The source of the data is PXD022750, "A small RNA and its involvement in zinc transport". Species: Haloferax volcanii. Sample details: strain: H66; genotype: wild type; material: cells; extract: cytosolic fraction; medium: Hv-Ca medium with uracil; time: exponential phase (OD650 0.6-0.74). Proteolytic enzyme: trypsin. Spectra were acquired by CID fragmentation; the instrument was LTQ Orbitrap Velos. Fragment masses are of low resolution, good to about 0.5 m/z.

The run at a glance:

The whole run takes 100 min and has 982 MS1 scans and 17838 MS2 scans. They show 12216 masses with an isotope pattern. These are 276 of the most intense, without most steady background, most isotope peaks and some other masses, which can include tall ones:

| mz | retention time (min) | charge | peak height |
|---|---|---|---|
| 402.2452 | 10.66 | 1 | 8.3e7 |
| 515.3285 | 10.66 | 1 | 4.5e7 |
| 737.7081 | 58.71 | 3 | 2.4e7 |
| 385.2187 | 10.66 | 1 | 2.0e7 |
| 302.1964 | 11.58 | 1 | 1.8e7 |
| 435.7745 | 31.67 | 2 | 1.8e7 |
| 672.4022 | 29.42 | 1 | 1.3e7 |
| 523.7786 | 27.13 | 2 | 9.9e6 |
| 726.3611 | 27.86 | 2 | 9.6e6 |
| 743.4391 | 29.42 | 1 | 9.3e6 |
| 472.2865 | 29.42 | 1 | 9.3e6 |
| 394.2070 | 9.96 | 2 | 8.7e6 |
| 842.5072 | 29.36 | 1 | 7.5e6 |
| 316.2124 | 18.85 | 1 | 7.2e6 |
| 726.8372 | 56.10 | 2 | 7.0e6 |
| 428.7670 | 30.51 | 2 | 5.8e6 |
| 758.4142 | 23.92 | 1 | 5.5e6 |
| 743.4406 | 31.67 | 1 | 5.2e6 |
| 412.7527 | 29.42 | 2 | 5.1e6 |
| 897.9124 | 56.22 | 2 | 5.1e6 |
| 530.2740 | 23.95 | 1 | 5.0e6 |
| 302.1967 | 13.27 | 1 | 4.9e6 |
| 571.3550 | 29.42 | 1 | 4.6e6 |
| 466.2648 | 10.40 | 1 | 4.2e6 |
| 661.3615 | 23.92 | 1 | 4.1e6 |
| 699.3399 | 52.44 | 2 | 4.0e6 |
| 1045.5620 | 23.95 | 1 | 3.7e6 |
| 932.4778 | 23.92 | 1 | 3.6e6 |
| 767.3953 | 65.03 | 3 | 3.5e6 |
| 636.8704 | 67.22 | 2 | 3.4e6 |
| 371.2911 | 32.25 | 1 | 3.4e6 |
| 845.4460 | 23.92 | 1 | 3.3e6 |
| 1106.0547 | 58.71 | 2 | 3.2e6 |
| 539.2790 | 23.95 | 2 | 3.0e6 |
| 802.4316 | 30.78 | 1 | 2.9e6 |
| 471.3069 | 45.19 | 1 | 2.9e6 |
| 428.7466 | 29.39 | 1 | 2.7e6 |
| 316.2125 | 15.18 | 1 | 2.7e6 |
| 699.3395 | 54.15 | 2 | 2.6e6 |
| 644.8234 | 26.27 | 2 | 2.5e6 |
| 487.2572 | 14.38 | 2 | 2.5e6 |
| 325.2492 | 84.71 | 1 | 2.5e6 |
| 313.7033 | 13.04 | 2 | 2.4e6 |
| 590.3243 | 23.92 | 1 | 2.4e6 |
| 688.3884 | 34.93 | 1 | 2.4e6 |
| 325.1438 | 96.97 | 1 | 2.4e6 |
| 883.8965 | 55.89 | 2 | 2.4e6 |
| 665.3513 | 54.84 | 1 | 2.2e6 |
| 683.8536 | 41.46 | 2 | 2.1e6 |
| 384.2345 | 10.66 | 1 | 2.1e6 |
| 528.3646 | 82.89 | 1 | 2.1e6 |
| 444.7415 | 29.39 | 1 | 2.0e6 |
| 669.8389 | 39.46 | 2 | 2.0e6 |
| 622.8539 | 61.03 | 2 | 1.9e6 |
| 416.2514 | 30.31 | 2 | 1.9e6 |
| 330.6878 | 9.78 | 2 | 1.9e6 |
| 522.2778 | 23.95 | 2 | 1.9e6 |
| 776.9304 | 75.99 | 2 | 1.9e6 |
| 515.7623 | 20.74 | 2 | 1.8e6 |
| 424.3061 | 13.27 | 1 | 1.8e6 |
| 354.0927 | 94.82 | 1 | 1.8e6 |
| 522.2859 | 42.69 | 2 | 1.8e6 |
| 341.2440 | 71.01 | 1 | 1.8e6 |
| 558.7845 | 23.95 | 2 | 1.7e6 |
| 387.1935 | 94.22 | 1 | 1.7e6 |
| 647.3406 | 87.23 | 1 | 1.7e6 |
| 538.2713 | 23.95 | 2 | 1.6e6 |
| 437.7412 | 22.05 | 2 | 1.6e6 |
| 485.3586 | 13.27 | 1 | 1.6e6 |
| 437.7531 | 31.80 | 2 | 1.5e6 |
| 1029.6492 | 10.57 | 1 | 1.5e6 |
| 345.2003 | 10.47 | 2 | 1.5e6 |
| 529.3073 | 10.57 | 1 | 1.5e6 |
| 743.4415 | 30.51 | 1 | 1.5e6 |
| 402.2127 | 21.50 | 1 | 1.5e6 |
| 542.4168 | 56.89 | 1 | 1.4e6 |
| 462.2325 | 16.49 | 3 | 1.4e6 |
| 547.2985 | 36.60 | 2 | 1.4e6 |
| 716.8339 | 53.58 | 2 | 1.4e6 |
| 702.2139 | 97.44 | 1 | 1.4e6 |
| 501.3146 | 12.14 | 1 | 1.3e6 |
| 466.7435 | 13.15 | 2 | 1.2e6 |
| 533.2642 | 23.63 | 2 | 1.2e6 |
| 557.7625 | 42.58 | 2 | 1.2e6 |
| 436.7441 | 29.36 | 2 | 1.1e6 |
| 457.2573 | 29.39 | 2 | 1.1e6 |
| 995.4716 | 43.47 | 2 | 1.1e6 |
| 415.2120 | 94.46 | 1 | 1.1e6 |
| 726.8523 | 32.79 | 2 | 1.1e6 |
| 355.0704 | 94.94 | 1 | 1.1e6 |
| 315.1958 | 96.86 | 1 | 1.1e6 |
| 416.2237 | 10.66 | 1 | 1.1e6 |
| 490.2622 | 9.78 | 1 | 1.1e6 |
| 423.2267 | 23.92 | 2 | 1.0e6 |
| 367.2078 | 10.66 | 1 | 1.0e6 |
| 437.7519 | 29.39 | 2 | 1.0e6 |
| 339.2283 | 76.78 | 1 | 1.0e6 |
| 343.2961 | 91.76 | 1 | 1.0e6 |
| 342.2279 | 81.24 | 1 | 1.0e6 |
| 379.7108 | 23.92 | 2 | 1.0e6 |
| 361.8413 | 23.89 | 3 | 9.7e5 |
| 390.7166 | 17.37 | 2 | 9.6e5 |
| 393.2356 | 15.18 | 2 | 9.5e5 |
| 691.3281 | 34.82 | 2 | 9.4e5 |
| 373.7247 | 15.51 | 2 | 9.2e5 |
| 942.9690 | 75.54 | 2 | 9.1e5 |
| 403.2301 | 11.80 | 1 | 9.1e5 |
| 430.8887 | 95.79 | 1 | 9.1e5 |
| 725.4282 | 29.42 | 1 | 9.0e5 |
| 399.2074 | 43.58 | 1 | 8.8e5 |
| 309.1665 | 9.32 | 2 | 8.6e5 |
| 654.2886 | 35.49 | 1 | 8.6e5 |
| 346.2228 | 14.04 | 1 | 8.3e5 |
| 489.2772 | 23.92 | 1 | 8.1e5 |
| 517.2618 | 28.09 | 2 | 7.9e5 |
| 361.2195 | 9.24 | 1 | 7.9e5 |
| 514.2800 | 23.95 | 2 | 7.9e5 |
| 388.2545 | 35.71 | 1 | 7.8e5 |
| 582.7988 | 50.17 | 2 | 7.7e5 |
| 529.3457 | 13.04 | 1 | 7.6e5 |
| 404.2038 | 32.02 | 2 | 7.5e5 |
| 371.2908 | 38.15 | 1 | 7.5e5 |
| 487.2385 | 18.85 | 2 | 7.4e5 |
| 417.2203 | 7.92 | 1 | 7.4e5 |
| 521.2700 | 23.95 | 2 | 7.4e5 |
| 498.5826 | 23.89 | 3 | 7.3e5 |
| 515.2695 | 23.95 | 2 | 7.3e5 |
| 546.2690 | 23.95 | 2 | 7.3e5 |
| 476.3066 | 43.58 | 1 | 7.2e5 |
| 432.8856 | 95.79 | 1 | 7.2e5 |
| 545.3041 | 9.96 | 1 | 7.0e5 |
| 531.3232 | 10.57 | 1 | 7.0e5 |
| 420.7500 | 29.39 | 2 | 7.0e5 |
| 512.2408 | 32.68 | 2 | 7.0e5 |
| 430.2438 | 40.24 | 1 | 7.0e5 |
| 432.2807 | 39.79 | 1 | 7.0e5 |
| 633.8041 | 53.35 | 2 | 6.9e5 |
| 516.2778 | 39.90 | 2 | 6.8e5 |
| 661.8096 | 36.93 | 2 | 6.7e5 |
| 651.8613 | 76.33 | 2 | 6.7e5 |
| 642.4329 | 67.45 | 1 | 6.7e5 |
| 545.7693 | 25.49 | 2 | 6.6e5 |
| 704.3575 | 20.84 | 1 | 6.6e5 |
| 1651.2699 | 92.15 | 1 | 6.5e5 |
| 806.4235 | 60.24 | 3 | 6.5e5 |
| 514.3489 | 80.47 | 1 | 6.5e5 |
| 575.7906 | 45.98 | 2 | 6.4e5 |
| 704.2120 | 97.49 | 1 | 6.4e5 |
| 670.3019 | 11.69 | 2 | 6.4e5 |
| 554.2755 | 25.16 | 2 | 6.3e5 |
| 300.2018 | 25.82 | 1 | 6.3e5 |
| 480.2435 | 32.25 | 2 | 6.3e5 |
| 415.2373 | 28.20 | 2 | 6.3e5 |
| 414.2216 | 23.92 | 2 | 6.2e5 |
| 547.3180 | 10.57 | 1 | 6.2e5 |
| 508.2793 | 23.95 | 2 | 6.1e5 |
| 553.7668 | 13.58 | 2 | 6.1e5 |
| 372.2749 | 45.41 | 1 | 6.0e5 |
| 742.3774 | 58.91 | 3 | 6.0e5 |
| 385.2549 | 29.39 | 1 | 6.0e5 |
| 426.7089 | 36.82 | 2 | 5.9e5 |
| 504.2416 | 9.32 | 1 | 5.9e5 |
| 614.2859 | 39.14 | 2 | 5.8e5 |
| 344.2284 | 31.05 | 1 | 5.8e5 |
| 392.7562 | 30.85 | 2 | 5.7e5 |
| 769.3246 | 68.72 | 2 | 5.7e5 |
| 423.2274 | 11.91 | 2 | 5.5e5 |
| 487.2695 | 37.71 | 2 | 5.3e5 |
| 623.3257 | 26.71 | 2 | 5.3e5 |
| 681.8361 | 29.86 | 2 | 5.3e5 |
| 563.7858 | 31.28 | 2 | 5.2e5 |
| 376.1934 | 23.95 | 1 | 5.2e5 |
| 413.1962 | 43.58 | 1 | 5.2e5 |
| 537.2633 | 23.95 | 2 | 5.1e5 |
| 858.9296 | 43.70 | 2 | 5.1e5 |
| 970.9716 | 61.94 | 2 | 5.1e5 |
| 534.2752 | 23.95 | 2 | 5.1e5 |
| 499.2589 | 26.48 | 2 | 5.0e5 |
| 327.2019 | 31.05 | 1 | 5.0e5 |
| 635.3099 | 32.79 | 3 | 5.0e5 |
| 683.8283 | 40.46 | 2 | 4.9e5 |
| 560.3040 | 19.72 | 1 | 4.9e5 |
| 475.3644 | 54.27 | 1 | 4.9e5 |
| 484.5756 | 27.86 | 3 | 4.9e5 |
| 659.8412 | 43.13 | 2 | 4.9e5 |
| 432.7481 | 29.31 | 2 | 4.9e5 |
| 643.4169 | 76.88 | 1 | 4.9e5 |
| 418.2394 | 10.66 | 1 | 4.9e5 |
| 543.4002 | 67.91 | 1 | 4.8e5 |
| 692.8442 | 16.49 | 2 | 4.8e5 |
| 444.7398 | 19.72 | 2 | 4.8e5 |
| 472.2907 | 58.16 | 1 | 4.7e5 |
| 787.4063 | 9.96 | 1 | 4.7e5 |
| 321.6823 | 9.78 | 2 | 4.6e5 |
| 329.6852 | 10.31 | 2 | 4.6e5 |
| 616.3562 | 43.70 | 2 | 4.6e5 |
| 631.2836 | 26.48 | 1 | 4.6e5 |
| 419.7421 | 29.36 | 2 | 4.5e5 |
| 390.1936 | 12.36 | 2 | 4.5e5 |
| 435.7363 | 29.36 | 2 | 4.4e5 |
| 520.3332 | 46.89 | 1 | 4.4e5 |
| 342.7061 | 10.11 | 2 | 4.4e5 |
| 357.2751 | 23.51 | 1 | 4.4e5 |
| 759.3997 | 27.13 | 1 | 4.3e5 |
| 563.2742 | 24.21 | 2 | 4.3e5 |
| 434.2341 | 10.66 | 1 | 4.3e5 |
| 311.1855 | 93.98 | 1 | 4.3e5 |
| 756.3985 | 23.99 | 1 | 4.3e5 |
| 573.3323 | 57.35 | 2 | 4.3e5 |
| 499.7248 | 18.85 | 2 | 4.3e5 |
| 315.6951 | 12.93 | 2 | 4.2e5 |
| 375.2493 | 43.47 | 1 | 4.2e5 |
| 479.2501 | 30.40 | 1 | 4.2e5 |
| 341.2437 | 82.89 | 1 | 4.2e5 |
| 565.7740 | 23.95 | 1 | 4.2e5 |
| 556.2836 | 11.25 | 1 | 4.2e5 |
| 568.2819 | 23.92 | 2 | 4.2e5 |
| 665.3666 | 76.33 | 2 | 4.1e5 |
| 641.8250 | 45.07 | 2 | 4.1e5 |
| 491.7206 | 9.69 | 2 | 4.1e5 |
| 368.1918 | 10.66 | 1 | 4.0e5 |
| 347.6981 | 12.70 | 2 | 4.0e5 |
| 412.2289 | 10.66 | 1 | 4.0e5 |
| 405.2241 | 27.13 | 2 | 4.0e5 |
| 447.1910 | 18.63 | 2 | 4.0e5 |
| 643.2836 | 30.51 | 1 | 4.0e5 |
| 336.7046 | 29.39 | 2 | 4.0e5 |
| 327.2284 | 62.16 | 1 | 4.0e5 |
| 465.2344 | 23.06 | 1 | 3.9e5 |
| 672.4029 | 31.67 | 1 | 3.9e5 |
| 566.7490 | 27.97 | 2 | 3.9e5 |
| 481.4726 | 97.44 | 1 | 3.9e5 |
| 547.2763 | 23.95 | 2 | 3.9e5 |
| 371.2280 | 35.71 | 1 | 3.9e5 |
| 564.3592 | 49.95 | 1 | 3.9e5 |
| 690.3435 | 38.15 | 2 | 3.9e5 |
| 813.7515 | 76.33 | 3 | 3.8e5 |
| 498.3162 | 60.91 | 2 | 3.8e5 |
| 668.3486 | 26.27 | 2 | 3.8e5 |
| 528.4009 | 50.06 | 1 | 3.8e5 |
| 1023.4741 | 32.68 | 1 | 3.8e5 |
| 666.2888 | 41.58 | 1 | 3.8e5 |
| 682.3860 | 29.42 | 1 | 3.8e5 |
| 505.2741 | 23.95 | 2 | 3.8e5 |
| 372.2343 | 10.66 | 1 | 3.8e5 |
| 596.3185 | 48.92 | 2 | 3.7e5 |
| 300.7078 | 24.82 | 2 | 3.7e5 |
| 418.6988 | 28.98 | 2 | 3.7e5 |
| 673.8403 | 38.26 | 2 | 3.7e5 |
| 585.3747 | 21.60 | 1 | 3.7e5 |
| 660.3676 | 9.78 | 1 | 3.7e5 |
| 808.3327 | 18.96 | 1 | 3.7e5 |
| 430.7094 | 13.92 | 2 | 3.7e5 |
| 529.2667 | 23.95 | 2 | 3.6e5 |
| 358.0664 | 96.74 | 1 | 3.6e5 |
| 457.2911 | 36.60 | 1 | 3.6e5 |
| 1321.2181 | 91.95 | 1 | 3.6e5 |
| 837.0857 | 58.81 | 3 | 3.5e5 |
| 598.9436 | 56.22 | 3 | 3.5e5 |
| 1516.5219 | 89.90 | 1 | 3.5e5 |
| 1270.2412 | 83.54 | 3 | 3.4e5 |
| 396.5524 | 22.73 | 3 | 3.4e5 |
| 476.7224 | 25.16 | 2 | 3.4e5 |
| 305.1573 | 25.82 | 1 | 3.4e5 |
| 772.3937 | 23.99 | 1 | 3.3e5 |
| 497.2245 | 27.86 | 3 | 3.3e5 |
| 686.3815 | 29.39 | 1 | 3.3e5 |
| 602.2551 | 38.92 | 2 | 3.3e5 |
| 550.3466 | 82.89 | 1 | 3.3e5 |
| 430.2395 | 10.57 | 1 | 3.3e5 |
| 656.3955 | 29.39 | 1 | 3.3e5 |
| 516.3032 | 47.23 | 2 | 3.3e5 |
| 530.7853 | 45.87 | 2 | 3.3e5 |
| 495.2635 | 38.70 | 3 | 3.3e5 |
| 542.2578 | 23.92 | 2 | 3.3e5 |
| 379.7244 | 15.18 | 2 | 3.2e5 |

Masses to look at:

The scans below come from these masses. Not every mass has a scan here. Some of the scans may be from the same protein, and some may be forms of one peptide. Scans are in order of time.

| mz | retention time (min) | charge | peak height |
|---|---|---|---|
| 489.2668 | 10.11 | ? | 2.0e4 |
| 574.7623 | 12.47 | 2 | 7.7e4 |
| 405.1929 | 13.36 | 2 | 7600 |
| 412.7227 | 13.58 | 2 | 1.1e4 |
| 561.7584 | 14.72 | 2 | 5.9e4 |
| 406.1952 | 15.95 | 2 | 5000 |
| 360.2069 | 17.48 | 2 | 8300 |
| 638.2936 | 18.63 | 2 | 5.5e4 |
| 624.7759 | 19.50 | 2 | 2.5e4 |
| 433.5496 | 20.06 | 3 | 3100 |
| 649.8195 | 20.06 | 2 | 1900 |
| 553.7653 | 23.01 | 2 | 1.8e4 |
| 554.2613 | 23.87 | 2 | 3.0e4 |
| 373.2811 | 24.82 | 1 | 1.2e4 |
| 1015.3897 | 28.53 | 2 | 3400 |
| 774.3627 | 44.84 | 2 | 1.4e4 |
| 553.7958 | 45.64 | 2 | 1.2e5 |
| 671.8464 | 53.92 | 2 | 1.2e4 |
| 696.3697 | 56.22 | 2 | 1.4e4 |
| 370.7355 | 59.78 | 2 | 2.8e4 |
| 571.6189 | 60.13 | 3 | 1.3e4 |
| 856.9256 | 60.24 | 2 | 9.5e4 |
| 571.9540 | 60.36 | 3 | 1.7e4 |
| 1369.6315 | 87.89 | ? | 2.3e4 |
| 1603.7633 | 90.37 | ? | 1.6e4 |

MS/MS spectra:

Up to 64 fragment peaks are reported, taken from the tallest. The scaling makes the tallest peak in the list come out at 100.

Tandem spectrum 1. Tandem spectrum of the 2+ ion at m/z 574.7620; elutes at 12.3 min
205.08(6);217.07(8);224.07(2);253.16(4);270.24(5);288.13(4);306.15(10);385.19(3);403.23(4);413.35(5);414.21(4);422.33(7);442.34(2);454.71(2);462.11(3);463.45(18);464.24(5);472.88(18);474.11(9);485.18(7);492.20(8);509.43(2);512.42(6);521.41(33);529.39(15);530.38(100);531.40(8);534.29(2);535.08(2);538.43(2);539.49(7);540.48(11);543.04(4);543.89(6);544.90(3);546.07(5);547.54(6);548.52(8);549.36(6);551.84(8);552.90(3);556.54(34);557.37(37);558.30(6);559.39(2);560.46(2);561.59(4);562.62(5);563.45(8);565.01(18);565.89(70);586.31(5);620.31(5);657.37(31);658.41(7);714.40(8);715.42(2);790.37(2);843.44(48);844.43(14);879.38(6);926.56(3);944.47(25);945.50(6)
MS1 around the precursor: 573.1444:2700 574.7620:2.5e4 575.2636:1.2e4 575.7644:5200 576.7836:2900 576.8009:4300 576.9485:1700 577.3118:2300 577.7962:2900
Leading candidate: LRDGSGAGETDA
Conf.: 99%
Also possible: -
Source protein: Peptidase (JK351_05745, A0A8T5C1N6)
Explained peaks: y2 (205.08); y3 (306.15); y5 (492.20); y7 (620.31); y10 (879.38); b2 (270.24); b3 (385.19); b4 (442.34); b5 (529.39); b6 (586.31); b7 (657.37); b8 (714.40); b9 (843.44); b10 (944.47); b10++ (472.88); b11++ (530.38); y3-H2O (288.13); b2-NH3 (253.16); b5-NH3 (512.42); b10-H2O (926.56); precursor-H2O++ (565.89); b7 13C (658.41); b8 13C (715.42); b9 13C (844.43); b10 13C (945.50)

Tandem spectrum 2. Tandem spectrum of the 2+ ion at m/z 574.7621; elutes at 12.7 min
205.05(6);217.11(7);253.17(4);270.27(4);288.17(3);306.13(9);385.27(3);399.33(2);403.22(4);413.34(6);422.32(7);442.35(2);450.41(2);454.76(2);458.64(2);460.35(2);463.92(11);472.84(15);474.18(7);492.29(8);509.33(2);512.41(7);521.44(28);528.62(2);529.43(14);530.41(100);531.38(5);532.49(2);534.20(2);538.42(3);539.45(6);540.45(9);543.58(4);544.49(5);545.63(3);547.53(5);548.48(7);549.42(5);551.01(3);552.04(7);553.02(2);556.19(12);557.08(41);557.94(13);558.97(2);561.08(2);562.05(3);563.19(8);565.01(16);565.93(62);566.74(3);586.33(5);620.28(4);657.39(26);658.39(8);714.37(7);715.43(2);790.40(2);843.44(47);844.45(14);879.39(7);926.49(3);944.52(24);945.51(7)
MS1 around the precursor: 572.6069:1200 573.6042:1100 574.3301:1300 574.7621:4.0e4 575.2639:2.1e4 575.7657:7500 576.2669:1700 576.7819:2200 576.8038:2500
Same precursor as scan 1 and at about the same time. Recurring here: that scan's b10, b10++, b11++, y2, y3, y5, y7 and y10.
Leading candidate: LRDGSGAGETDA
Conf.: 99%
Also possible: -
Source protein: Peptidase (JK351_05745, A0A8T5C1N6)
Explained peaks: y2 (205.05); y3 (306.13); y5 (492.29); y6 (563.19); y7 (620.28); y10 (879.39); b2 (270.27); b3 (385.27); b4 (442.35); b5 (529.43); b6 (586.33); b7 (657.39); b8 (714.37); b9 (843.44); b10 (944.52); b10++ (472.84); b11++ (530.41); y3-H2O (288.17); y5-H2O (474.18); b2-NH3 (253.17); b5-NH3 (512.41); b10-H2O (926.49); b10-H2O++ (463.92); b11-H2O++ (521.44); precursor-H2O++ (565.93); b7 13C (658.39); b8 13C (715.43); b9 13C (844.45); b10 13C (945.51)

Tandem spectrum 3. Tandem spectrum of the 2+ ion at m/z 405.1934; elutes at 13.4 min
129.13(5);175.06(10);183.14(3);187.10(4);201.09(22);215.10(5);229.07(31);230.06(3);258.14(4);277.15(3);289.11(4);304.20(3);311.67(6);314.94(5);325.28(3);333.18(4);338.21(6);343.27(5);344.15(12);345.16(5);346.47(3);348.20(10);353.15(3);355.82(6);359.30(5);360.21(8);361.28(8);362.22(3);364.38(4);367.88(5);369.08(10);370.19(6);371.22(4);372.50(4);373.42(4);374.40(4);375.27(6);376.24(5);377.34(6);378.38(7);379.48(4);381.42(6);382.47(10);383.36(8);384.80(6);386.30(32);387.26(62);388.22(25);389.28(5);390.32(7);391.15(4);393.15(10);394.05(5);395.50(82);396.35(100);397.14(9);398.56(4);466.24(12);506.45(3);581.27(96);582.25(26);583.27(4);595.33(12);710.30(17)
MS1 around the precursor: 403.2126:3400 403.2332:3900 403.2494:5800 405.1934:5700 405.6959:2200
Leading candidate: VEDAGYR
Conf.: 99%
Also possible: -
Source protein: Precorrin-4 C(11)-methyltransferase (cobM, A0A6C0UQY8)
Explained peaks: y1 (175.06); y2 (338.21); y4 (466.24); y5 (581.27); y6 (710.30); b2 (229.07); b3 (344.15); a2 (201.09); precursor-H2O++ (396.35); y5 13C (582.25)

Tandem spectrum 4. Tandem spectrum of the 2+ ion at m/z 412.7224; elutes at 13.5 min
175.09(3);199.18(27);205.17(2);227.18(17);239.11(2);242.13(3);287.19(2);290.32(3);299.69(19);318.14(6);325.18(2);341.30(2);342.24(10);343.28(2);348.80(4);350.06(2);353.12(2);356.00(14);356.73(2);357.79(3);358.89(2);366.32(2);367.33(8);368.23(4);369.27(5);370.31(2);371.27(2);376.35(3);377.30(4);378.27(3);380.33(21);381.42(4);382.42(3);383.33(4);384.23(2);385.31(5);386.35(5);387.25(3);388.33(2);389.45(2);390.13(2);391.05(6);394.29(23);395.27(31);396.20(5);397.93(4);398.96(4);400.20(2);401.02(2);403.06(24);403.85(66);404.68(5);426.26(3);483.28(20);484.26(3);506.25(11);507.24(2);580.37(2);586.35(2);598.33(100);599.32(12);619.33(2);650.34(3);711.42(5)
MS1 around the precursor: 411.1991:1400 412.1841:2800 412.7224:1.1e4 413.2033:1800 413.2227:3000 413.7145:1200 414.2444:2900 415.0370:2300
Leading candidate: LLDGGGHR
Conf.: 99%
Also possible: -
Source protein: Peptidase (JK351_05745, A0A8T5C1N6)
Explained peaks: y1 (175.09); y3 (369.27); y4 (426.26); y5 (483.28); y6 (598.33); y6++ (299.69); y7 (711.42); b2 (227.18); b3 (342.24); b7 (650.34); y6-H2O (580.37); a2 (199.18); precursor-H2O++ (403.85); y5 13C (484.26); y6 13C (599.32)

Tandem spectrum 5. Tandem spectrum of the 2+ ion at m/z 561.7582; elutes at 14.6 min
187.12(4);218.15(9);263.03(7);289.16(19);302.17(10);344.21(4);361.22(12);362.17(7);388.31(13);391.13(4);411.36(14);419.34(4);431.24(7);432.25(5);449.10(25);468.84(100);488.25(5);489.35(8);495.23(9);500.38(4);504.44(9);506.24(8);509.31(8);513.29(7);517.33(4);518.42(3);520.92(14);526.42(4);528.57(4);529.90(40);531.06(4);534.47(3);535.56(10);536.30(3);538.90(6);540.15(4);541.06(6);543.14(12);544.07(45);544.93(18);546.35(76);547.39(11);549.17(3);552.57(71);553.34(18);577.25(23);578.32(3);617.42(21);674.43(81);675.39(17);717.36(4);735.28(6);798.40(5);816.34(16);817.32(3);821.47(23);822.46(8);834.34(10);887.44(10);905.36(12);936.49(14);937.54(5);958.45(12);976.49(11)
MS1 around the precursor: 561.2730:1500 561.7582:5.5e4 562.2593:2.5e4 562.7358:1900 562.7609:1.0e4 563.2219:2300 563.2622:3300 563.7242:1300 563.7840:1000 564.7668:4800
Leading candidate: DADM[+15.9949]GAGTVAAK
Conf.: 99%
Also possible: -
Source protein: Peptidase (JK351_05745, A0A8T5C1N6)
Explained peaks: y2 (218.15); y3 (289.16); y4 (388.31); y5 (489.35); y6 (546.35); y7 (617.42); y8 (674.43); y9 (821.47); y9++ (411.36); y10 (936.49); y10++ (468.84); y11++ (504.44); b2 (187.12); b3 (302.17); b4 (449.10); b5 (506.24); b6 (577.25); b8 (735.28); b9 (834.34); b10 (905.36); b11 (976.49); b4-H2O (431.24); b5-H2O (488.25); b8-H2O (717.36); b9-H2O (816.34); b10-H2O (887.44); b11-H2O (958.45); precursor-H2O++ (552.57); y6 13C (547.39); b6 13C (578.32); y8 13C (675.39); b9-H2O 13C (817.32); y9 13C (822.46); y10 13C (937.54)

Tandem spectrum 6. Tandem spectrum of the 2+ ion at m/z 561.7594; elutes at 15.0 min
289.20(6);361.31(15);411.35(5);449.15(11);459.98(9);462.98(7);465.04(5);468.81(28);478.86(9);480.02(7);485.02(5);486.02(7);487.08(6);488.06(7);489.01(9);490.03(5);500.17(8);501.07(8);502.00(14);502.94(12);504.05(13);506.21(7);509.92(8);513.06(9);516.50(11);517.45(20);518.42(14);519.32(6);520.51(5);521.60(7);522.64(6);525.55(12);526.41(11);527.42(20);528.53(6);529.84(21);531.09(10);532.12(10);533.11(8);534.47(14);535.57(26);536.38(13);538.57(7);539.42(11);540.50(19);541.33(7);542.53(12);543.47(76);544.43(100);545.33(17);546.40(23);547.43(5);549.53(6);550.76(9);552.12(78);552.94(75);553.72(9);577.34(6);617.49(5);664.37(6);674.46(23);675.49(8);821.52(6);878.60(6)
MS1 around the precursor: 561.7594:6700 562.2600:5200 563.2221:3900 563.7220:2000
The same precursor as scan 5 and at about the same time. Shared peaks include that scan's b6, y3, y6, y7, y8, y9, y9++ and y10++.
Leading candidate: DADM[+15.9949]GAGTVAAK
Conf.: 99%
Also possible: -
Source protein: Peptidase (JK351_05745, A0A8T5C1N6)
Explained peaks: y3 (289.20); y6 (546.40); y7 (617.49); y8 (674.46); y9 (821.52); y9++ (411.35); y10++ (468.81); b4 (449.15); b5 (506.21); b6 (577.34); b5-H2O (488.06); y6 13C (547.43); y8 13C (675.49)

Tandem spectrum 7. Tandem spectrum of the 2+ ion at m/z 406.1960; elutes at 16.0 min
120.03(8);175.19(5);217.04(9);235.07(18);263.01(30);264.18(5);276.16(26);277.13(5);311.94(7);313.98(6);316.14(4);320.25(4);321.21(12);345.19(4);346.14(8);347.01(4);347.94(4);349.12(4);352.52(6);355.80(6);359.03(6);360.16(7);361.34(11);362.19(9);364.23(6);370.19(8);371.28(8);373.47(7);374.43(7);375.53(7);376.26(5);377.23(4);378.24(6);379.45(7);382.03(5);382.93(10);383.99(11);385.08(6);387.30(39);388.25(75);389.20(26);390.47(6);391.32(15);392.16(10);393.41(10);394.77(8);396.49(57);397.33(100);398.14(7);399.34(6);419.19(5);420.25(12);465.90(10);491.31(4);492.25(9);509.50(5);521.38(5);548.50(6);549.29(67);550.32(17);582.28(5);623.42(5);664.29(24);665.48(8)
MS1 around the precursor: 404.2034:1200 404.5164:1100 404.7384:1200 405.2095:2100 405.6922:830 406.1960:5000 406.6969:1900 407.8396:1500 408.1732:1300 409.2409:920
Leading candidate: FDEVSSK
Conf.: 98%
Also possible: -
Source protein: Heme-binding protein (FQA18_01475, A0A558GF54)
Explained peaks: y3 (321.21); y4 (420.25); y5 (549.29); y6 (664.29); b2 (263.01); b3 (392.16); b4 (491.31); y2-NH3 (217.04); a2 (235.07); a3 (364.23); precursor-H2O++ (397.33); y5 13C (550.32); y6 13C (665.48)

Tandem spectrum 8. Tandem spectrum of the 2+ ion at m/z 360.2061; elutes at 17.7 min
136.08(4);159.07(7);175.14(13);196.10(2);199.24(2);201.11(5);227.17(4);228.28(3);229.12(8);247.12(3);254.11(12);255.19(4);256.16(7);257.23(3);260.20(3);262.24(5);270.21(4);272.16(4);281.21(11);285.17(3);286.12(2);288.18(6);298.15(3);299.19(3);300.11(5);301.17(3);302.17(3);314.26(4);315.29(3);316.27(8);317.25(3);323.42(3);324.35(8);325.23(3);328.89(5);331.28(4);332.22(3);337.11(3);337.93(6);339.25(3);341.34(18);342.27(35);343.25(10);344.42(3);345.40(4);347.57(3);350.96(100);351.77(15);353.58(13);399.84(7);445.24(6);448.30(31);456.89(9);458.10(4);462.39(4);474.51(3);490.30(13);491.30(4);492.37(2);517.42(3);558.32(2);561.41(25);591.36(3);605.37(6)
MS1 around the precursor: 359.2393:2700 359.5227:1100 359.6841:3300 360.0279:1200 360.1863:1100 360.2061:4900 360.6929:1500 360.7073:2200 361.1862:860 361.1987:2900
Leading candidate: ASLSVSR
Conf.: 95%
Also possible: -
Source protein: Peptidase (JK351_05745, A0A8T5C1N6)
Explained peaks: y1 (175.14); y2 (262.24); y4 (448.30); y5 (561.41); y5++ (281.21); b2 (159.07); b3 (272.16); b3-H2O (254.11); precursor-H2O++ (350.96)

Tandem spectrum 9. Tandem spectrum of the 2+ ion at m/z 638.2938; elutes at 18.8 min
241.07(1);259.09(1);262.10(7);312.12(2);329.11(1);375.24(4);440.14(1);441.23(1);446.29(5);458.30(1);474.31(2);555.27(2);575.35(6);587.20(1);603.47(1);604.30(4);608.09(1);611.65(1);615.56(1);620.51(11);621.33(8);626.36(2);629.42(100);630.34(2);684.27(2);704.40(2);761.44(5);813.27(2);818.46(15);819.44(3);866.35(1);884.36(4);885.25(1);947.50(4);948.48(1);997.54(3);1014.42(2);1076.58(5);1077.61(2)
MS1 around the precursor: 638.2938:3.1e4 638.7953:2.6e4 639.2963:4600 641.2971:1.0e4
Leading candidate: QAEEGGEEAISR
Conf.: 99%
Also possible: -
Source protein: DUF7313 domain-containing protein (FQA18_17575, A0A558G164)
Explained peaks: y2 (262.10); y3 (375.24); y4 (446.29); y5 (575.35); y6 (704.40); y7 (761.44); y8 (818.46); y9 (947.50); y10 (1076.58); b10 (1014.42); b3-NH3 (312.12); b4-NH3 (441.23); b7-NH3 (684.27); b8-NH3 (813.27); b9-NH3 (884.36); b10-NH3 (997.54); precursor-H2O++ (629.42); y8 13C (819.44); b9-NH3 13C (885.25); y9 13C (948.48); y10 13C (1077.61)

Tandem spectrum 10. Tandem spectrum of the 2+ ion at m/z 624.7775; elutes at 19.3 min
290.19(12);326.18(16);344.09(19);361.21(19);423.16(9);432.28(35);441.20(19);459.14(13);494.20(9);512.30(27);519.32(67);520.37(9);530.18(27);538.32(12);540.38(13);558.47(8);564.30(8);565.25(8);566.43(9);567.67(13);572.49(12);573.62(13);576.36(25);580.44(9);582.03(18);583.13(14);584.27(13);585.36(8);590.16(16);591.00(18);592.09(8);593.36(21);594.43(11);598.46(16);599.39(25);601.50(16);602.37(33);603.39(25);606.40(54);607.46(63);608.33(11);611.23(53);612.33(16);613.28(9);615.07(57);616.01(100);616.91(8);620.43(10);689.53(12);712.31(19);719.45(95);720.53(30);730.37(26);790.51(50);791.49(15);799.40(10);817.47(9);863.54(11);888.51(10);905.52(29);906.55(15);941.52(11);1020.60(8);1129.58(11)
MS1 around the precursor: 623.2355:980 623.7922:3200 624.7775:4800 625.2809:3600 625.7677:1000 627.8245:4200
Leading candidate: GGGGDDAVTSAADR
Conf.: 99%
Also possible: -
Source protein: Uncharacterized protein (JK351_12745, A0A8T5C2I7)
Explained peaks: y2 (290.19); y3 (361.21); y4 (432.28); y5 (519.32); y6 (620.43); y7 (719.45); y8 (790.51); y9 (905.52); y10 (1020.60); b5 (344.09); b6 (459.14); b7 (530.18); b9 (730.37); b10 (817.47); y6-H2O (602.37); b5-H2O (326.18); b6-H2O (441.20); b7-H2O (512.30); b8-H2O (611.23); b9-H2O (712.31); b10-H2O (799.40); b12-H2O (941.52); b11 or y9-NH3 (888.51); precursor-H2O++ (616.01); y5 13C (520.37); b8-H2O 13C (612.33); y7 13C (720.53); y8 13C (791.49); y9 13C (906.55)

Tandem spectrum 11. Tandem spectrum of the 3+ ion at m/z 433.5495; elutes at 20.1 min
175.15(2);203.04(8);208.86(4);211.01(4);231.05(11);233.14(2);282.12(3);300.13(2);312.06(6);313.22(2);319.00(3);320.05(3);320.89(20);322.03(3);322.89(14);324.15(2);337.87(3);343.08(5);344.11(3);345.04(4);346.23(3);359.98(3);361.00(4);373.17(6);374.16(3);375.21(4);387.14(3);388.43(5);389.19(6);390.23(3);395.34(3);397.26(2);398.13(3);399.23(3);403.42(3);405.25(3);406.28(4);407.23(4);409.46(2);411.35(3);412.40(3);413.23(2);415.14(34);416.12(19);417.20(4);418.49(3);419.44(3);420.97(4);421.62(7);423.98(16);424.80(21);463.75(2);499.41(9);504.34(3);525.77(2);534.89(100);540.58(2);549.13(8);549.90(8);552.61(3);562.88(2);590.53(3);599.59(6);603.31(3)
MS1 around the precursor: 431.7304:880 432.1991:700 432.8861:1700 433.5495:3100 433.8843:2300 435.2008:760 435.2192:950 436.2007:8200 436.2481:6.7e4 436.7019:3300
Leading candidate: TEAADHAVETVR
Conf.: 99%
Also possible: -
Source protein: Uncharacterized protein (JK351_12745, A0A8T5C2I7)
Explained peaks: y1 (175.15); y3 (375.21); y5 (603.31); y9++ (499.41); y10++ (534.89); b2 (231.05); b4 (373.17); a2 (203.04)

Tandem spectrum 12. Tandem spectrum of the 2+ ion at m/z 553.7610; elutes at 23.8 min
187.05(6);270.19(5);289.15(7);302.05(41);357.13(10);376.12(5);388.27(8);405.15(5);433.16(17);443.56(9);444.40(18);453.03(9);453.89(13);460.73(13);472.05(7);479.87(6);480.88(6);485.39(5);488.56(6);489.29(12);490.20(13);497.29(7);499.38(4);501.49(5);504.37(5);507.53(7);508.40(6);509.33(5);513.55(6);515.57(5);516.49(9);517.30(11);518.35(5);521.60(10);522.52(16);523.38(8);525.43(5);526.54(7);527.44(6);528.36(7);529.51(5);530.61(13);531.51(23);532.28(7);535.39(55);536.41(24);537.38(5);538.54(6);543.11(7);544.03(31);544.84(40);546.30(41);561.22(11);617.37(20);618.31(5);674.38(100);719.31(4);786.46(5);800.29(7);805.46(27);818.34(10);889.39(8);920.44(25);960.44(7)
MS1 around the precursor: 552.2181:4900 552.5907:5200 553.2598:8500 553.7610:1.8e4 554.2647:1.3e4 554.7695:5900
Compared with scan 5, this peptide measures about 15.99 Da lighter. Recurring here: scan 5's b2, b3, y3, y4, y5, y6, y7 and y8. Moved by the same mass: scan 5's b4 to 433.16, b5 to 490.20, b6 to 561.22, b8 to 719.31, b9 to 818.34.
Leading candidate: DADMGAGTVAAK
Conf.: 99%
Also possible: -
Source protein: Peptidase (JK351_05745, A0A8T5C1N6)
Explained peaks: y3 (289.15); y4 (388.27); y5 (489.29); y6 (546.30); y7 (617.37); y8 (674.38); y9 (805.46); y10 (920.44); y10++ (460.73); b2 (187.05); b3 (302.05); b4 (433.16); b5 (490.20); b6 (561.22); b8 (719.31); b9 (818.34); b10 (889.39); b11 (960.44); y6-H2O (528.36); b6-H2O (543.11); b9-H2O (800.29); a4 (405.15); precursor-H2O++ (544.84)

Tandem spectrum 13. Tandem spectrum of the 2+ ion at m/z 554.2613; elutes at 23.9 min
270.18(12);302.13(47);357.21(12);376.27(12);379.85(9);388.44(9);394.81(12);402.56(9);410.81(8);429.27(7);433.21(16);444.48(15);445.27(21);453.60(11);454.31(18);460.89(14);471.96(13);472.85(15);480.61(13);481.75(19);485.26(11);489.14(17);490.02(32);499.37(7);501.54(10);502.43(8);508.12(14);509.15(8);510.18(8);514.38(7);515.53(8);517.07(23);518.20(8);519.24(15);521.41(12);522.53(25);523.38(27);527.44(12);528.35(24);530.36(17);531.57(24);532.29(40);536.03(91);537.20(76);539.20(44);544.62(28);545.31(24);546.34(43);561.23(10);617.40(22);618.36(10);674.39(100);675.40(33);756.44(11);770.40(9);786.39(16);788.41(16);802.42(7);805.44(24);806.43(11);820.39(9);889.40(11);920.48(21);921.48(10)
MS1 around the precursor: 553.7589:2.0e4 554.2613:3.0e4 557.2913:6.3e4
Leading candidate: DADMGAGTVAAK at M+1
Conf.: 99%
Also possible: -
Source protein: Peptidase (JK351_05745, A0A8T5C1N6)
Explained peaks: y6 (546.34); y7 (617.40); y8 (674.39); y9 (805.44); y10 (920.48); y10++ (460.89); b3 (302.13); b4 (433.21); b5 (490.02); b6 (561.23); b10 (889.40); y6-H2O (528.35); y9-NH3 (788.41); y7 13C (618.36); y8 13C (675.40); y9 13C (806.43); y10 13C (921.48)

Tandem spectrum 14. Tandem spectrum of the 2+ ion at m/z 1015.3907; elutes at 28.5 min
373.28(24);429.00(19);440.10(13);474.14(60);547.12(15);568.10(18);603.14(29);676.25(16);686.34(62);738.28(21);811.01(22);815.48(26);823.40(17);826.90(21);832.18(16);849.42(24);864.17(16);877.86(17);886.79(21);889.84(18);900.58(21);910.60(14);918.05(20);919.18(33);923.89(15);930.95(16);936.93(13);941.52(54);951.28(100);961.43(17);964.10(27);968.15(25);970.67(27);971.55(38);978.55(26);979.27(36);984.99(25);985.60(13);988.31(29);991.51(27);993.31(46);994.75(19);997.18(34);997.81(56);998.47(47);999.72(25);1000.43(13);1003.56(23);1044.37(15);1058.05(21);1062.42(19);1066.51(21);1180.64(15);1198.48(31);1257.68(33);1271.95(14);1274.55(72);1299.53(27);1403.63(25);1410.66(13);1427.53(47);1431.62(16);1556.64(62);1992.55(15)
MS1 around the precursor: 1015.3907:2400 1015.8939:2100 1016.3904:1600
Leading candidate: GGDAPNDEPDTETQEPDNE
Conf.: 90%
Also possible: -
Source protein: Precorrin-4 C(11)-methyltransferase (cobM, A0A6C0UQY8)
Explained peaks: y4 (474.14); y5 (603.14); y8 (961.43); y9 (1062.42); y11 (1274.55); y12 (1403.63); b12 (1198.48); b13 (1299.53); b14 (1427.53); b15 (1556.64); y9-H2O (1044.37); b8-H2O (738.28)

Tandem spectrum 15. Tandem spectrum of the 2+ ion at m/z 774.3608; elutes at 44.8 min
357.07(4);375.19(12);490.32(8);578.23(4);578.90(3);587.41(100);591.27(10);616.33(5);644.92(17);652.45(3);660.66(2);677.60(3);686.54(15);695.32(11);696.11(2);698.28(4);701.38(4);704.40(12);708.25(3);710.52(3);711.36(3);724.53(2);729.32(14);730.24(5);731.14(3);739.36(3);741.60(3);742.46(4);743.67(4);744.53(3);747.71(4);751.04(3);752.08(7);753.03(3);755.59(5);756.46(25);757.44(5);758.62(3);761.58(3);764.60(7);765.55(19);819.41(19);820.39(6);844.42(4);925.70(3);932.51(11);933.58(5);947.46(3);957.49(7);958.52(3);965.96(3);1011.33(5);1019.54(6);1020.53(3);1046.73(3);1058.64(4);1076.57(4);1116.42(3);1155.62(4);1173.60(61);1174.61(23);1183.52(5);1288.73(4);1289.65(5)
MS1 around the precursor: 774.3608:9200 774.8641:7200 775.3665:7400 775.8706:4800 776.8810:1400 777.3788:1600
Leading candidate: SATDPGSLDLTDAER
Conf.: 99%
Also possible: -
Source protein: Zinc-dependent metalloprotease (JK351_05010, A0A8T5CAQ7)
Explained peaks: y4 (490.32); y5 (591.27); y6 (704.40); y7 (819.41); y8 (932.51); y9 (1019.54); y10 (1076.57); y11 (1173.60); y11++ (587.41); y12 (1288.73); y12++ (644.92); y13++ (695.32); b7 (616.33); b8 (729.32); b9 (844.42); b10 (957.49); y13-H2O++ (686.54); b8-H2O (711.36); a8 (701.38); b4 or y3 (375.19); precursor-H2O++ (765.55); b8 13C (730.24); y7 13C (820.39); y8 13C (933.58); b10 13C (958.52); y9 13C (1020.53); y11 13C (1174.61)

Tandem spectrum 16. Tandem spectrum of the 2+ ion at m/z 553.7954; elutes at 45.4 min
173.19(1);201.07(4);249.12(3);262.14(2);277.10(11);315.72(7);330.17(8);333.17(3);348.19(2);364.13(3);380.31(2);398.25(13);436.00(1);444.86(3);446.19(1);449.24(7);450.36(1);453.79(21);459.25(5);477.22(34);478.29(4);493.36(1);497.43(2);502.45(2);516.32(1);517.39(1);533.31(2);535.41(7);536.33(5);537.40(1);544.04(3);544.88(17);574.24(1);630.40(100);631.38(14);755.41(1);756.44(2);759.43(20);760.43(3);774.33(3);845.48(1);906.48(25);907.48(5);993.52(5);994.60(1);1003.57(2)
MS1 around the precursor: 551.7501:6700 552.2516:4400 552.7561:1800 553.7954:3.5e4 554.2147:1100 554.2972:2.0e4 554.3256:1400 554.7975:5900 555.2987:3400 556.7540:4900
Leading candidate: LSFEPSLASR
Conf.: 99%
Also possible: -
Source protein: Peptidase (JK351_05745, A0A8T5C1N6)
Explained peaks: y2 (262.14); y3 (333.17); y5 (533.31); y6 (630.40); y6++ (315.72); y7 (759.43); y7++ (380.31); y8 (906.48); y8++ (453.79); y9 (993.52); y9++ (497.43); b2 (201.07); b3 (348.19); b4 (477.22); b5 (574.24); b7 (774.33); b8 (845.48); y8-H2O++ (444.86); b3-H2O (330.17); b4-H2O (459.25); a4 (449.24); precursor-H2O++ (544.88); b4 13C (478.29); y6 13C (631.38); y7 13C (760.43); y8 13C (907.48); y9 13C (994.60)

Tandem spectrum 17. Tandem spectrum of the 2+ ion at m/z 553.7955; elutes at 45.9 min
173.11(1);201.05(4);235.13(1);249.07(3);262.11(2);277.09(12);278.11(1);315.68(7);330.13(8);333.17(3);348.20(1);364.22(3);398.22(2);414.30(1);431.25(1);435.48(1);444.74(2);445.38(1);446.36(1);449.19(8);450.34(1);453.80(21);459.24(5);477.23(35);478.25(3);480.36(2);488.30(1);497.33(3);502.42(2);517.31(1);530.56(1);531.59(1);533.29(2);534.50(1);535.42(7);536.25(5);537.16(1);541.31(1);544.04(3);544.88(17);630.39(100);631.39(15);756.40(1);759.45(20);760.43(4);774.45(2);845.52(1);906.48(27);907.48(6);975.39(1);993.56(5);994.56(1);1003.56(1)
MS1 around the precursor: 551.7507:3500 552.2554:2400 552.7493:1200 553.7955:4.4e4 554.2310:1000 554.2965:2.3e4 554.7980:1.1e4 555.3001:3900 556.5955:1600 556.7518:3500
Same precursor as scan 16 and at about the same time. The peaks in common include scan 16's y5, y6, y6++, y7, y8, y8++, y9 and y9++.
Leading candidate: LSFEPSLASR
Conf.: 99%
Also possible: -
Source protein: Peptidase (JK351_05745, A0A8T5C1N6)
Explained peaks: y2 (262.11); y3 (333.17); y5 (533.29); y6 (630.39); y6++ (315.68); y7 (759.45); y8 (906.48); y8++ (453.80); y9 (993.56); y9++ (497.33); b2 (201.05); b4 (477.23); b7 (774.45); b3-H2O (330.13); b4-H2O (459.24); a4 (449.19); precursor-H2O++ (544.88); b4 13C (478.25); y6 13C (631.39); y7 13C (760.43); y8 13C (907.48); y9 13C (994.56)

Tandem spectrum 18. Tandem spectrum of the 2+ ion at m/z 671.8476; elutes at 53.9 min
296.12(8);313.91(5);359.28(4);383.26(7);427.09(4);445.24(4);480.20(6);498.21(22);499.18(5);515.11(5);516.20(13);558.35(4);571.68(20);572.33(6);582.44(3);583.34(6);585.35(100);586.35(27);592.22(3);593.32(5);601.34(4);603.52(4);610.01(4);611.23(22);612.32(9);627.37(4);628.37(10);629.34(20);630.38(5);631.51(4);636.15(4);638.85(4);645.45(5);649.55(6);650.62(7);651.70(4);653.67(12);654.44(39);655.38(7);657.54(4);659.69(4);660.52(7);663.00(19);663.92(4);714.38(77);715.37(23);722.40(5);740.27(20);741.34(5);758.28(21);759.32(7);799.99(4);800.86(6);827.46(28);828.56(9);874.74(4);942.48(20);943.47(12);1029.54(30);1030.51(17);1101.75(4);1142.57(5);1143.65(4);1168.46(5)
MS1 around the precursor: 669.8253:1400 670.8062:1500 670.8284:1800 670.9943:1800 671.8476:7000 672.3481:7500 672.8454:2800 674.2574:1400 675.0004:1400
Leading candidate: EALSDIEPEALR
Conf.: 99%
Also possible: -
Source protein: Uncharacterized protein (JK351_12745, A0A8T5C2I7)
Explained peaks: y3 (359.28); y5 (585.35); y6 (714.38); y7 (827.46); y8 (942.48); y9 (1029.54); y10 (1142.57); y10++ (571.68); b5 (516.20); b6 (629.34); b7 (758.28); b11 (1168.46); b3-H2O (296.12); b4-H2O (383.26); b5-H2O (498.21); b6-H2O (611.23); b7-H2O (740.27); a6 (601.34); precursor-H2O++ (663.00); y5 13C (586.35); b6-H2O 13C (612.32); b6 13C (630.38); y6 13C (715.37); b7-H2O 13C (741.34); b7 13C (759.32); y7 13C (828.56); y8 13C (943.47); y9 13C (1030.51); y10 13C (1143.65)

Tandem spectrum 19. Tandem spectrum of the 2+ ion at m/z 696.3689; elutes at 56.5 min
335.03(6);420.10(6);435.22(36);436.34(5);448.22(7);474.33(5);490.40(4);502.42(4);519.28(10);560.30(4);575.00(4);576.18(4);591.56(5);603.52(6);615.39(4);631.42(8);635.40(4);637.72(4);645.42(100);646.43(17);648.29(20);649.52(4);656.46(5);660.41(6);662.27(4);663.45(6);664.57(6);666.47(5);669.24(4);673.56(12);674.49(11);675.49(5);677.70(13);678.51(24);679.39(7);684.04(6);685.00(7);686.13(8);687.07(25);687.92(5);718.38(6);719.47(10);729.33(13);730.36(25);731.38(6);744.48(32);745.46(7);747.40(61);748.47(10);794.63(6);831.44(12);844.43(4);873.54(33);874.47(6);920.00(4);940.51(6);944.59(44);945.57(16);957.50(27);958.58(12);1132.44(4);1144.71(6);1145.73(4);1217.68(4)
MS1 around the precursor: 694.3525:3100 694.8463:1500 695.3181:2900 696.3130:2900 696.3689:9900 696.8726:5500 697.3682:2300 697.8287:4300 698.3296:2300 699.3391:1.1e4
Leading candidate: GYNIAEVPIPYR
Conf.: 99%
Also possible: -
Source protein: Dolichyl-phosphate hexose transferase HVO_1613 (HVO_1613, D4GZ42)
Explained peaks: y3 (435.22); y5 (645.42); y6 (744.48); y7 (873.54); y8 (944.59); b3 (335.03); b4 (448.22); b5 (519.28); b6 (648.29); b7 (747.40); b8 (844.43); b9 (957.50); b11 (1217.68); b7-H2O (729.33); b7-NH3 (730.36); b9-NH3 (940.51); y3 13C (436.34); y5 13C (646.43); b7-NH3 13C (731.38); y6 13C (745.46); b7 13C (748.47); y7 13C (874.47); y8 13C (945.57); b9 13C (958.58)

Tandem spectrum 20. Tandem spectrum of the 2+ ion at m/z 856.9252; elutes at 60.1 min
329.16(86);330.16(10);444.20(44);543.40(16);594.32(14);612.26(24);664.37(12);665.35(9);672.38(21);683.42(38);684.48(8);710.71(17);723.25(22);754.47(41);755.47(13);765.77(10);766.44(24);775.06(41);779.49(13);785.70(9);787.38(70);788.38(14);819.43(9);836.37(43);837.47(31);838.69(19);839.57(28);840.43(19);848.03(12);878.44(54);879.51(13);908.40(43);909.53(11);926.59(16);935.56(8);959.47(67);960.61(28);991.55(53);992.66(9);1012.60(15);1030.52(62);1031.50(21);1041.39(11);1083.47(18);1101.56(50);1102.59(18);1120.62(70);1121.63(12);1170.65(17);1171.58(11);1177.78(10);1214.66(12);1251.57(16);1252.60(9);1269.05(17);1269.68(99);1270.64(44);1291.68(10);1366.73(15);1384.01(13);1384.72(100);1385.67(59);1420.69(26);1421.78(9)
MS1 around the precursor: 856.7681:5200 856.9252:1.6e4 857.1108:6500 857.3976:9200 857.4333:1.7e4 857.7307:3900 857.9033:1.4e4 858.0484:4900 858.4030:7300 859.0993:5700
Leading candidate: AAVADALAATADEVDPGR
Conf.: 99%
Also possible: -
Source protein: Peptidase (JK351_05745, A0A8T5C1N6)
Explained peaks: y3 (329.16); y4 (444.20); y5 (543.40); y6 (672.38); y7 (787.38); y9 (959.47); y10 (1030.52); y11 (1101.56); y12 (1214.66); b7 (612.26); b8 (683.42); b9 (754.47); b11 (926.59); b13 (1170.65); b14 (1269.68); b15 (1384.72); b7-H2O (594.32); b14-H2O (1251.57); b15-H2O (1366.73); precursor-H2O++ (848.03); b8 13C (684.48); b9 13C (755.47); y7 13C (788.38); y9 13C (960.61); y10 13C (1031.50); y11 13C (1102.59); b13 13C (1171.58); b14-H2O 13C (1252.60); b14 13C (1270.64); b15 13C (1385.67)

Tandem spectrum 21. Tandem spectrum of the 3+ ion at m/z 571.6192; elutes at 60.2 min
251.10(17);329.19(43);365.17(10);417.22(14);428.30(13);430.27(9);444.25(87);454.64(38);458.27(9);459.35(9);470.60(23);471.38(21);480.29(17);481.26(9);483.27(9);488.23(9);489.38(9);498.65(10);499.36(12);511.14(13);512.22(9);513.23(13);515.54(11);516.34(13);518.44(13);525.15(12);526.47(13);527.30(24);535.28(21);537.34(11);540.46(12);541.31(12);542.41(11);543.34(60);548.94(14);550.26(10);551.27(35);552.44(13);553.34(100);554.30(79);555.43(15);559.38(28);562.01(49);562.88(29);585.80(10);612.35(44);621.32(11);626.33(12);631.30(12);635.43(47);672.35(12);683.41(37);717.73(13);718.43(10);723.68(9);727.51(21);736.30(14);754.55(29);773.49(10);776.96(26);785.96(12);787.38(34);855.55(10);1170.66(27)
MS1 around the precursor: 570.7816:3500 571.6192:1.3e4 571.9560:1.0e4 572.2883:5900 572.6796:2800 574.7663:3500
The same neutral mass as scan 20, in a different charge state and at about the same time. Recurring here: that scan's b8, b9, b13, y3, y4, y5, y6 and y7.
Leading candidate: AAVADALAATADEVDPGR
Conf.: 99%
Also possible: -
Source protein: Peptidase (JK351_05745, A0A8T5C1N6)
Explained peaks: y3 (329.19); y4 (444.25); y5 (543.34); y6 (672.35); y7 (787.38); y9++ (480.29); y11++ (551.27); y15++ (736.30); y16++ (785.96); b6 (499.36); b7 (612.35); b8 (683.41); b9 (754.55); b10 (855.55); b13 (1170.66); b13++ (585.80); b14++ (635.43); b14-H2O++ (626.33); b5 or b10++ (428.30)

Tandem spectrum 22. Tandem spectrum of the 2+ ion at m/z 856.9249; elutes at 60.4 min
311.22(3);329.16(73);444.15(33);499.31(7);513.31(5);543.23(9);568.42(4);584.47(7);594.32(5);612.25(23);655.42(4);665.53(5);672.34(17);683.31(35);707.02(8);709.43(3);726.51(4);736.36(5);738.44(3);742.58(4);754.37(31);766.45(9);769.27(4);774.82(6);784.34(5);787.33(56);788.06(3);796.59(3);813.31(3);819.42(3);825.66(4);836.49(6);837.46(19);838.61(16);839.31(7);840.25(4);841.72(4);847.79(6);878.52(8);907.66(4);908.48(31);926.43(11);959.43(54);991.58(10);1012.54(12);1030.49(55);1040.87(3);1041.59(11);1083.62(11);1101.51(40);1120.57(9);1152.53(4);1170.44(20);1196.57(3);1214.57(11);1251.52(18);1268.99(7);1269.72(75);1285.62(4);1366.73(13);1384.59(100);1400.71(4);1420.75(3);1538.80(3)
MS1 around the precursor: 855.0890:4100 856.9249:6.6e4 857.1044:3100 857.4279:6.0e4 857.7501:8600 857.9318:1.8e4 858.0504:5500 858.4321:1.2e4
The same neutral mass as scan 21, at another charge and at about the same time. The peaks in common include scan 21's b8, b9, b13, y3, y4, y5, y6 and y7.
Leading candidate: AAVADALAATADEVDPGR
Conf.: 99%
Also possible: -
Source protein: Peptidase (JK351_05745, A0A8T5C1N6)
Explained peaks: y3 (329.16); y4 (444.15); y5 (543.23); y6 (672.34); y7 (787.33); y9 (959.43); y10 (1030.49); y11 (1101.51); y12 (1214.57); y13 (1285.62); y14 (1400.71); b6 (499.31); b7 (612.25); b8 (683.31); b9 (754.37); b11 (926.43); b12 (1041.59); b13 (1170.44); b14 (1269.72); b15 (1384.59); b17 (1538.80); y3-H2O (311.22); y7-H2O (769.27); y10-H2O (1012.54); y12-H2O (1196.57); b7-H2O (594.32); b10-H2O (837.46); b11-H2O (908.48); b13-H2O (1152.53); b14-H2O (1251.52); b15-H2O (1366.73)

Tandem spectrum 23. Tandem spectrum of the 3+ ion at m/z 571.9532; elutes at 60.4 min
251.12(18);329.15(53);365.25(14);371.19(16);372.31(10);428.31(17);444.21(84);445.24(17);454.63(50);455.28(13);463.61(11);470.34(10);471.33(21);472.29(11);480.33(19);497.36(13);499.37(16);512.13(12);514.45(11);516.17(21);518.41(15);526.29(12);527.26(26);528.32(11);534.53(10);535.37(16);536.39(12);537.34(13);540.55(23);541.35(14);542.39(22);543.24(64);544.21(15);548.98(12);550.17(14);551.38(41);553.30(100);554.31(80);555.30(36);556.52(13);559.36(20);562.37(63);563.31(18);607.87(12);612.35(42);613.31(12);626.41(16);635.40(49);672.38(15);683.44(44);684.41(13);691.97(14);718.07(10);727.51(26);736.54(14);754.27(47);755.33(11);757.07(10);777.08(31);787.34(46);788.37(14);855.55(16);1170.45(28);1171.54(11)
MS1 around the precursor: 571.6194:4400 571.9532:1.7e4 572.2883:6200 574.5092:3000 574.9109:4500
Leading candidate: AAVADALAATADEVDPGR at M+1
Conf.: 99%
Also possible: -
Source protein: Peptidase (JK351_05745, A0A8T5C1N6)
Explained peaks: y3 (329.15); y4 (444.21); y5 (543.24); y6 (672.38); y7 (787.34); y9++ (480.33); y10++ (516.17); y11++ (551.38); y12++ (607.87); y15++ (736.54); b6 (499.37); b7 (612.35); b8 (683.44); b9 (754.27); b10 (855.55); b13 (1170.45); b14++ (635.40); y14-H2O++ (691.97); y15-H2O++ (727.51); b11-H2O++ (454.63); b14-H2O++ (626.41); b10++ or b5 (428.31); y4 13C (445.24); y5 13C (544.21); b7 13C (613.31); b8 13C (684.41); b9 13C (755.33); y7 13C (788.37); b13 13C (1171.54)

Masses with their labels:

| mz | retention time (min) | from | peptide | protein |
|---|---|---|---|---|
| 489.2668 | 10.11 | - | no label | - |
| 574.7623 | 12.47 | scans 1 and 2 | LRDGSGAGETDA | Peptidase (A0A8T5C1N6) |
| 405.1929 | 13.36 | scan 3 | VEDAGYR | cobM |
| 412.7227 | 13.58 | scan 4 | LLDGGGHR | Peptidase (A0A8T5C1N6) |
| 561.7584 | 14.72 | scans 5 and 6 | DADM[+15.9949]GAGTVAAK | Peptidase (A0A8T5C1N6) |
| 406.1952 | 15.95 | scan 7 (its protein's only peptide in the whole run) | FDEVSSK | Heme-binding protein (A0A558GF54) (rests on one peptide) |
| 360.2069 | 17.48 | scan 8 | ASLSVSR | Peptidase (A0A8T5C1N6) |
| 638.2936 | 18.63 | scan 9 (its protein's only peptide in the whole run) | QAEEGGEEAISR | DUF7313 domain-containing protein (A0A558G164) (rests on one peptide) |
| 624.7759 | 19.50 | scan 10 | GGGGDDAVTSAADR | Uncharacterized protein (A0A8T5C2I7) |
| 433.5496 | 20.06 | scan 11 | TEAADHAVETVR | Uncharacterized protein (A0A8T5C2I7) |
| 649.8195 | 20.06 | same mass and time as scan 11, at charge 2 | TEAADHAVETVR | Uncharacterized protein (A0A8T5C2I7) |
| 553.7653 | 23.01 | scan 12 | DADMGAGTVAAK | Peptidase (A0A8T5C1N6) |
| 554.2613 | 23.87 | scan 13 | DADMGAGTVAAK at M+1 | Peptidase (A0A8T5C1N6) |
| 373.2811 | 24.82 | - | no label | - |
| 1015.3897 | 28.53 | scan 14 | GGDAPNDEPDTETQEPDNE | cobM |
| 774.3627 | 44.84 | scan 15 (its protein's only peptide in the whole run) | SATDPGSLDLTDAER | Zinc-dependent metalloprotease (A0A8T5CAQ7) (rests on one peptide) |
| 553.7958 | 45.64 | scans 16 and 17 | LSFEPSLASR | Peptidase (A0A8T5C1N6) |
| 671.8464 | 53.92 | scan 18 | EALSDIEPEALR | Uncharacterized protein (A0A8T5C2I7) |
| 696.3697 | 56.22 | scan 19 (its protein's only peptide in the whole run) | GYNIAEVPIPYR | HVO_1613 (rests on one peptide) |
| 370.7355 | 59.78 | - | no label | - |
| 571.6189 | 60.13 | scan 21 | AAVADALAATADEVDPGR | Peptidase (A0A8T5C1N6) |
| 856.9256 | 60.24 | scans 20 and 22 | AAVADALAATADEVDPGR | Peptidase (A0A8T5C1N6) |
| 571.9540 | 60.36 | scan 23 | AAVADALAATADEVDPGR at M+1 | Peptidase (A0A8T5C1N6) |
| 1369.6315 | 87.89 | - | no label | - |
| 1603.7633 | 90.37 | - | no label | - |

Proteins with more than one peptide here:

- Scans 1, 2, 4, 5, 6, 8, 12, 13, 16, 17, 20, 21, 22 and 23: 6 peptides of Peptidase (JK351_05745, A0A8T5C1N6). These scans cover residues 110-121, 194-200, 203-210, 320-337, 342-351 and 355-366 of its 366 residues.
- Scans 3 and 14: 2 peptides of Precorrin-4 C(11)-methyltransferase (cobM, A0A6C0UQY8). These scans cover residues 227-233 and 261-279 of its 279 residues.
- Scans 10, 11 and 18: 3 peptides of Uncharacterized protein (JK351_12745, A0A8T5C2I7). These scans cover residues 13-24, 117-128 and 212-225 of its 225 residues.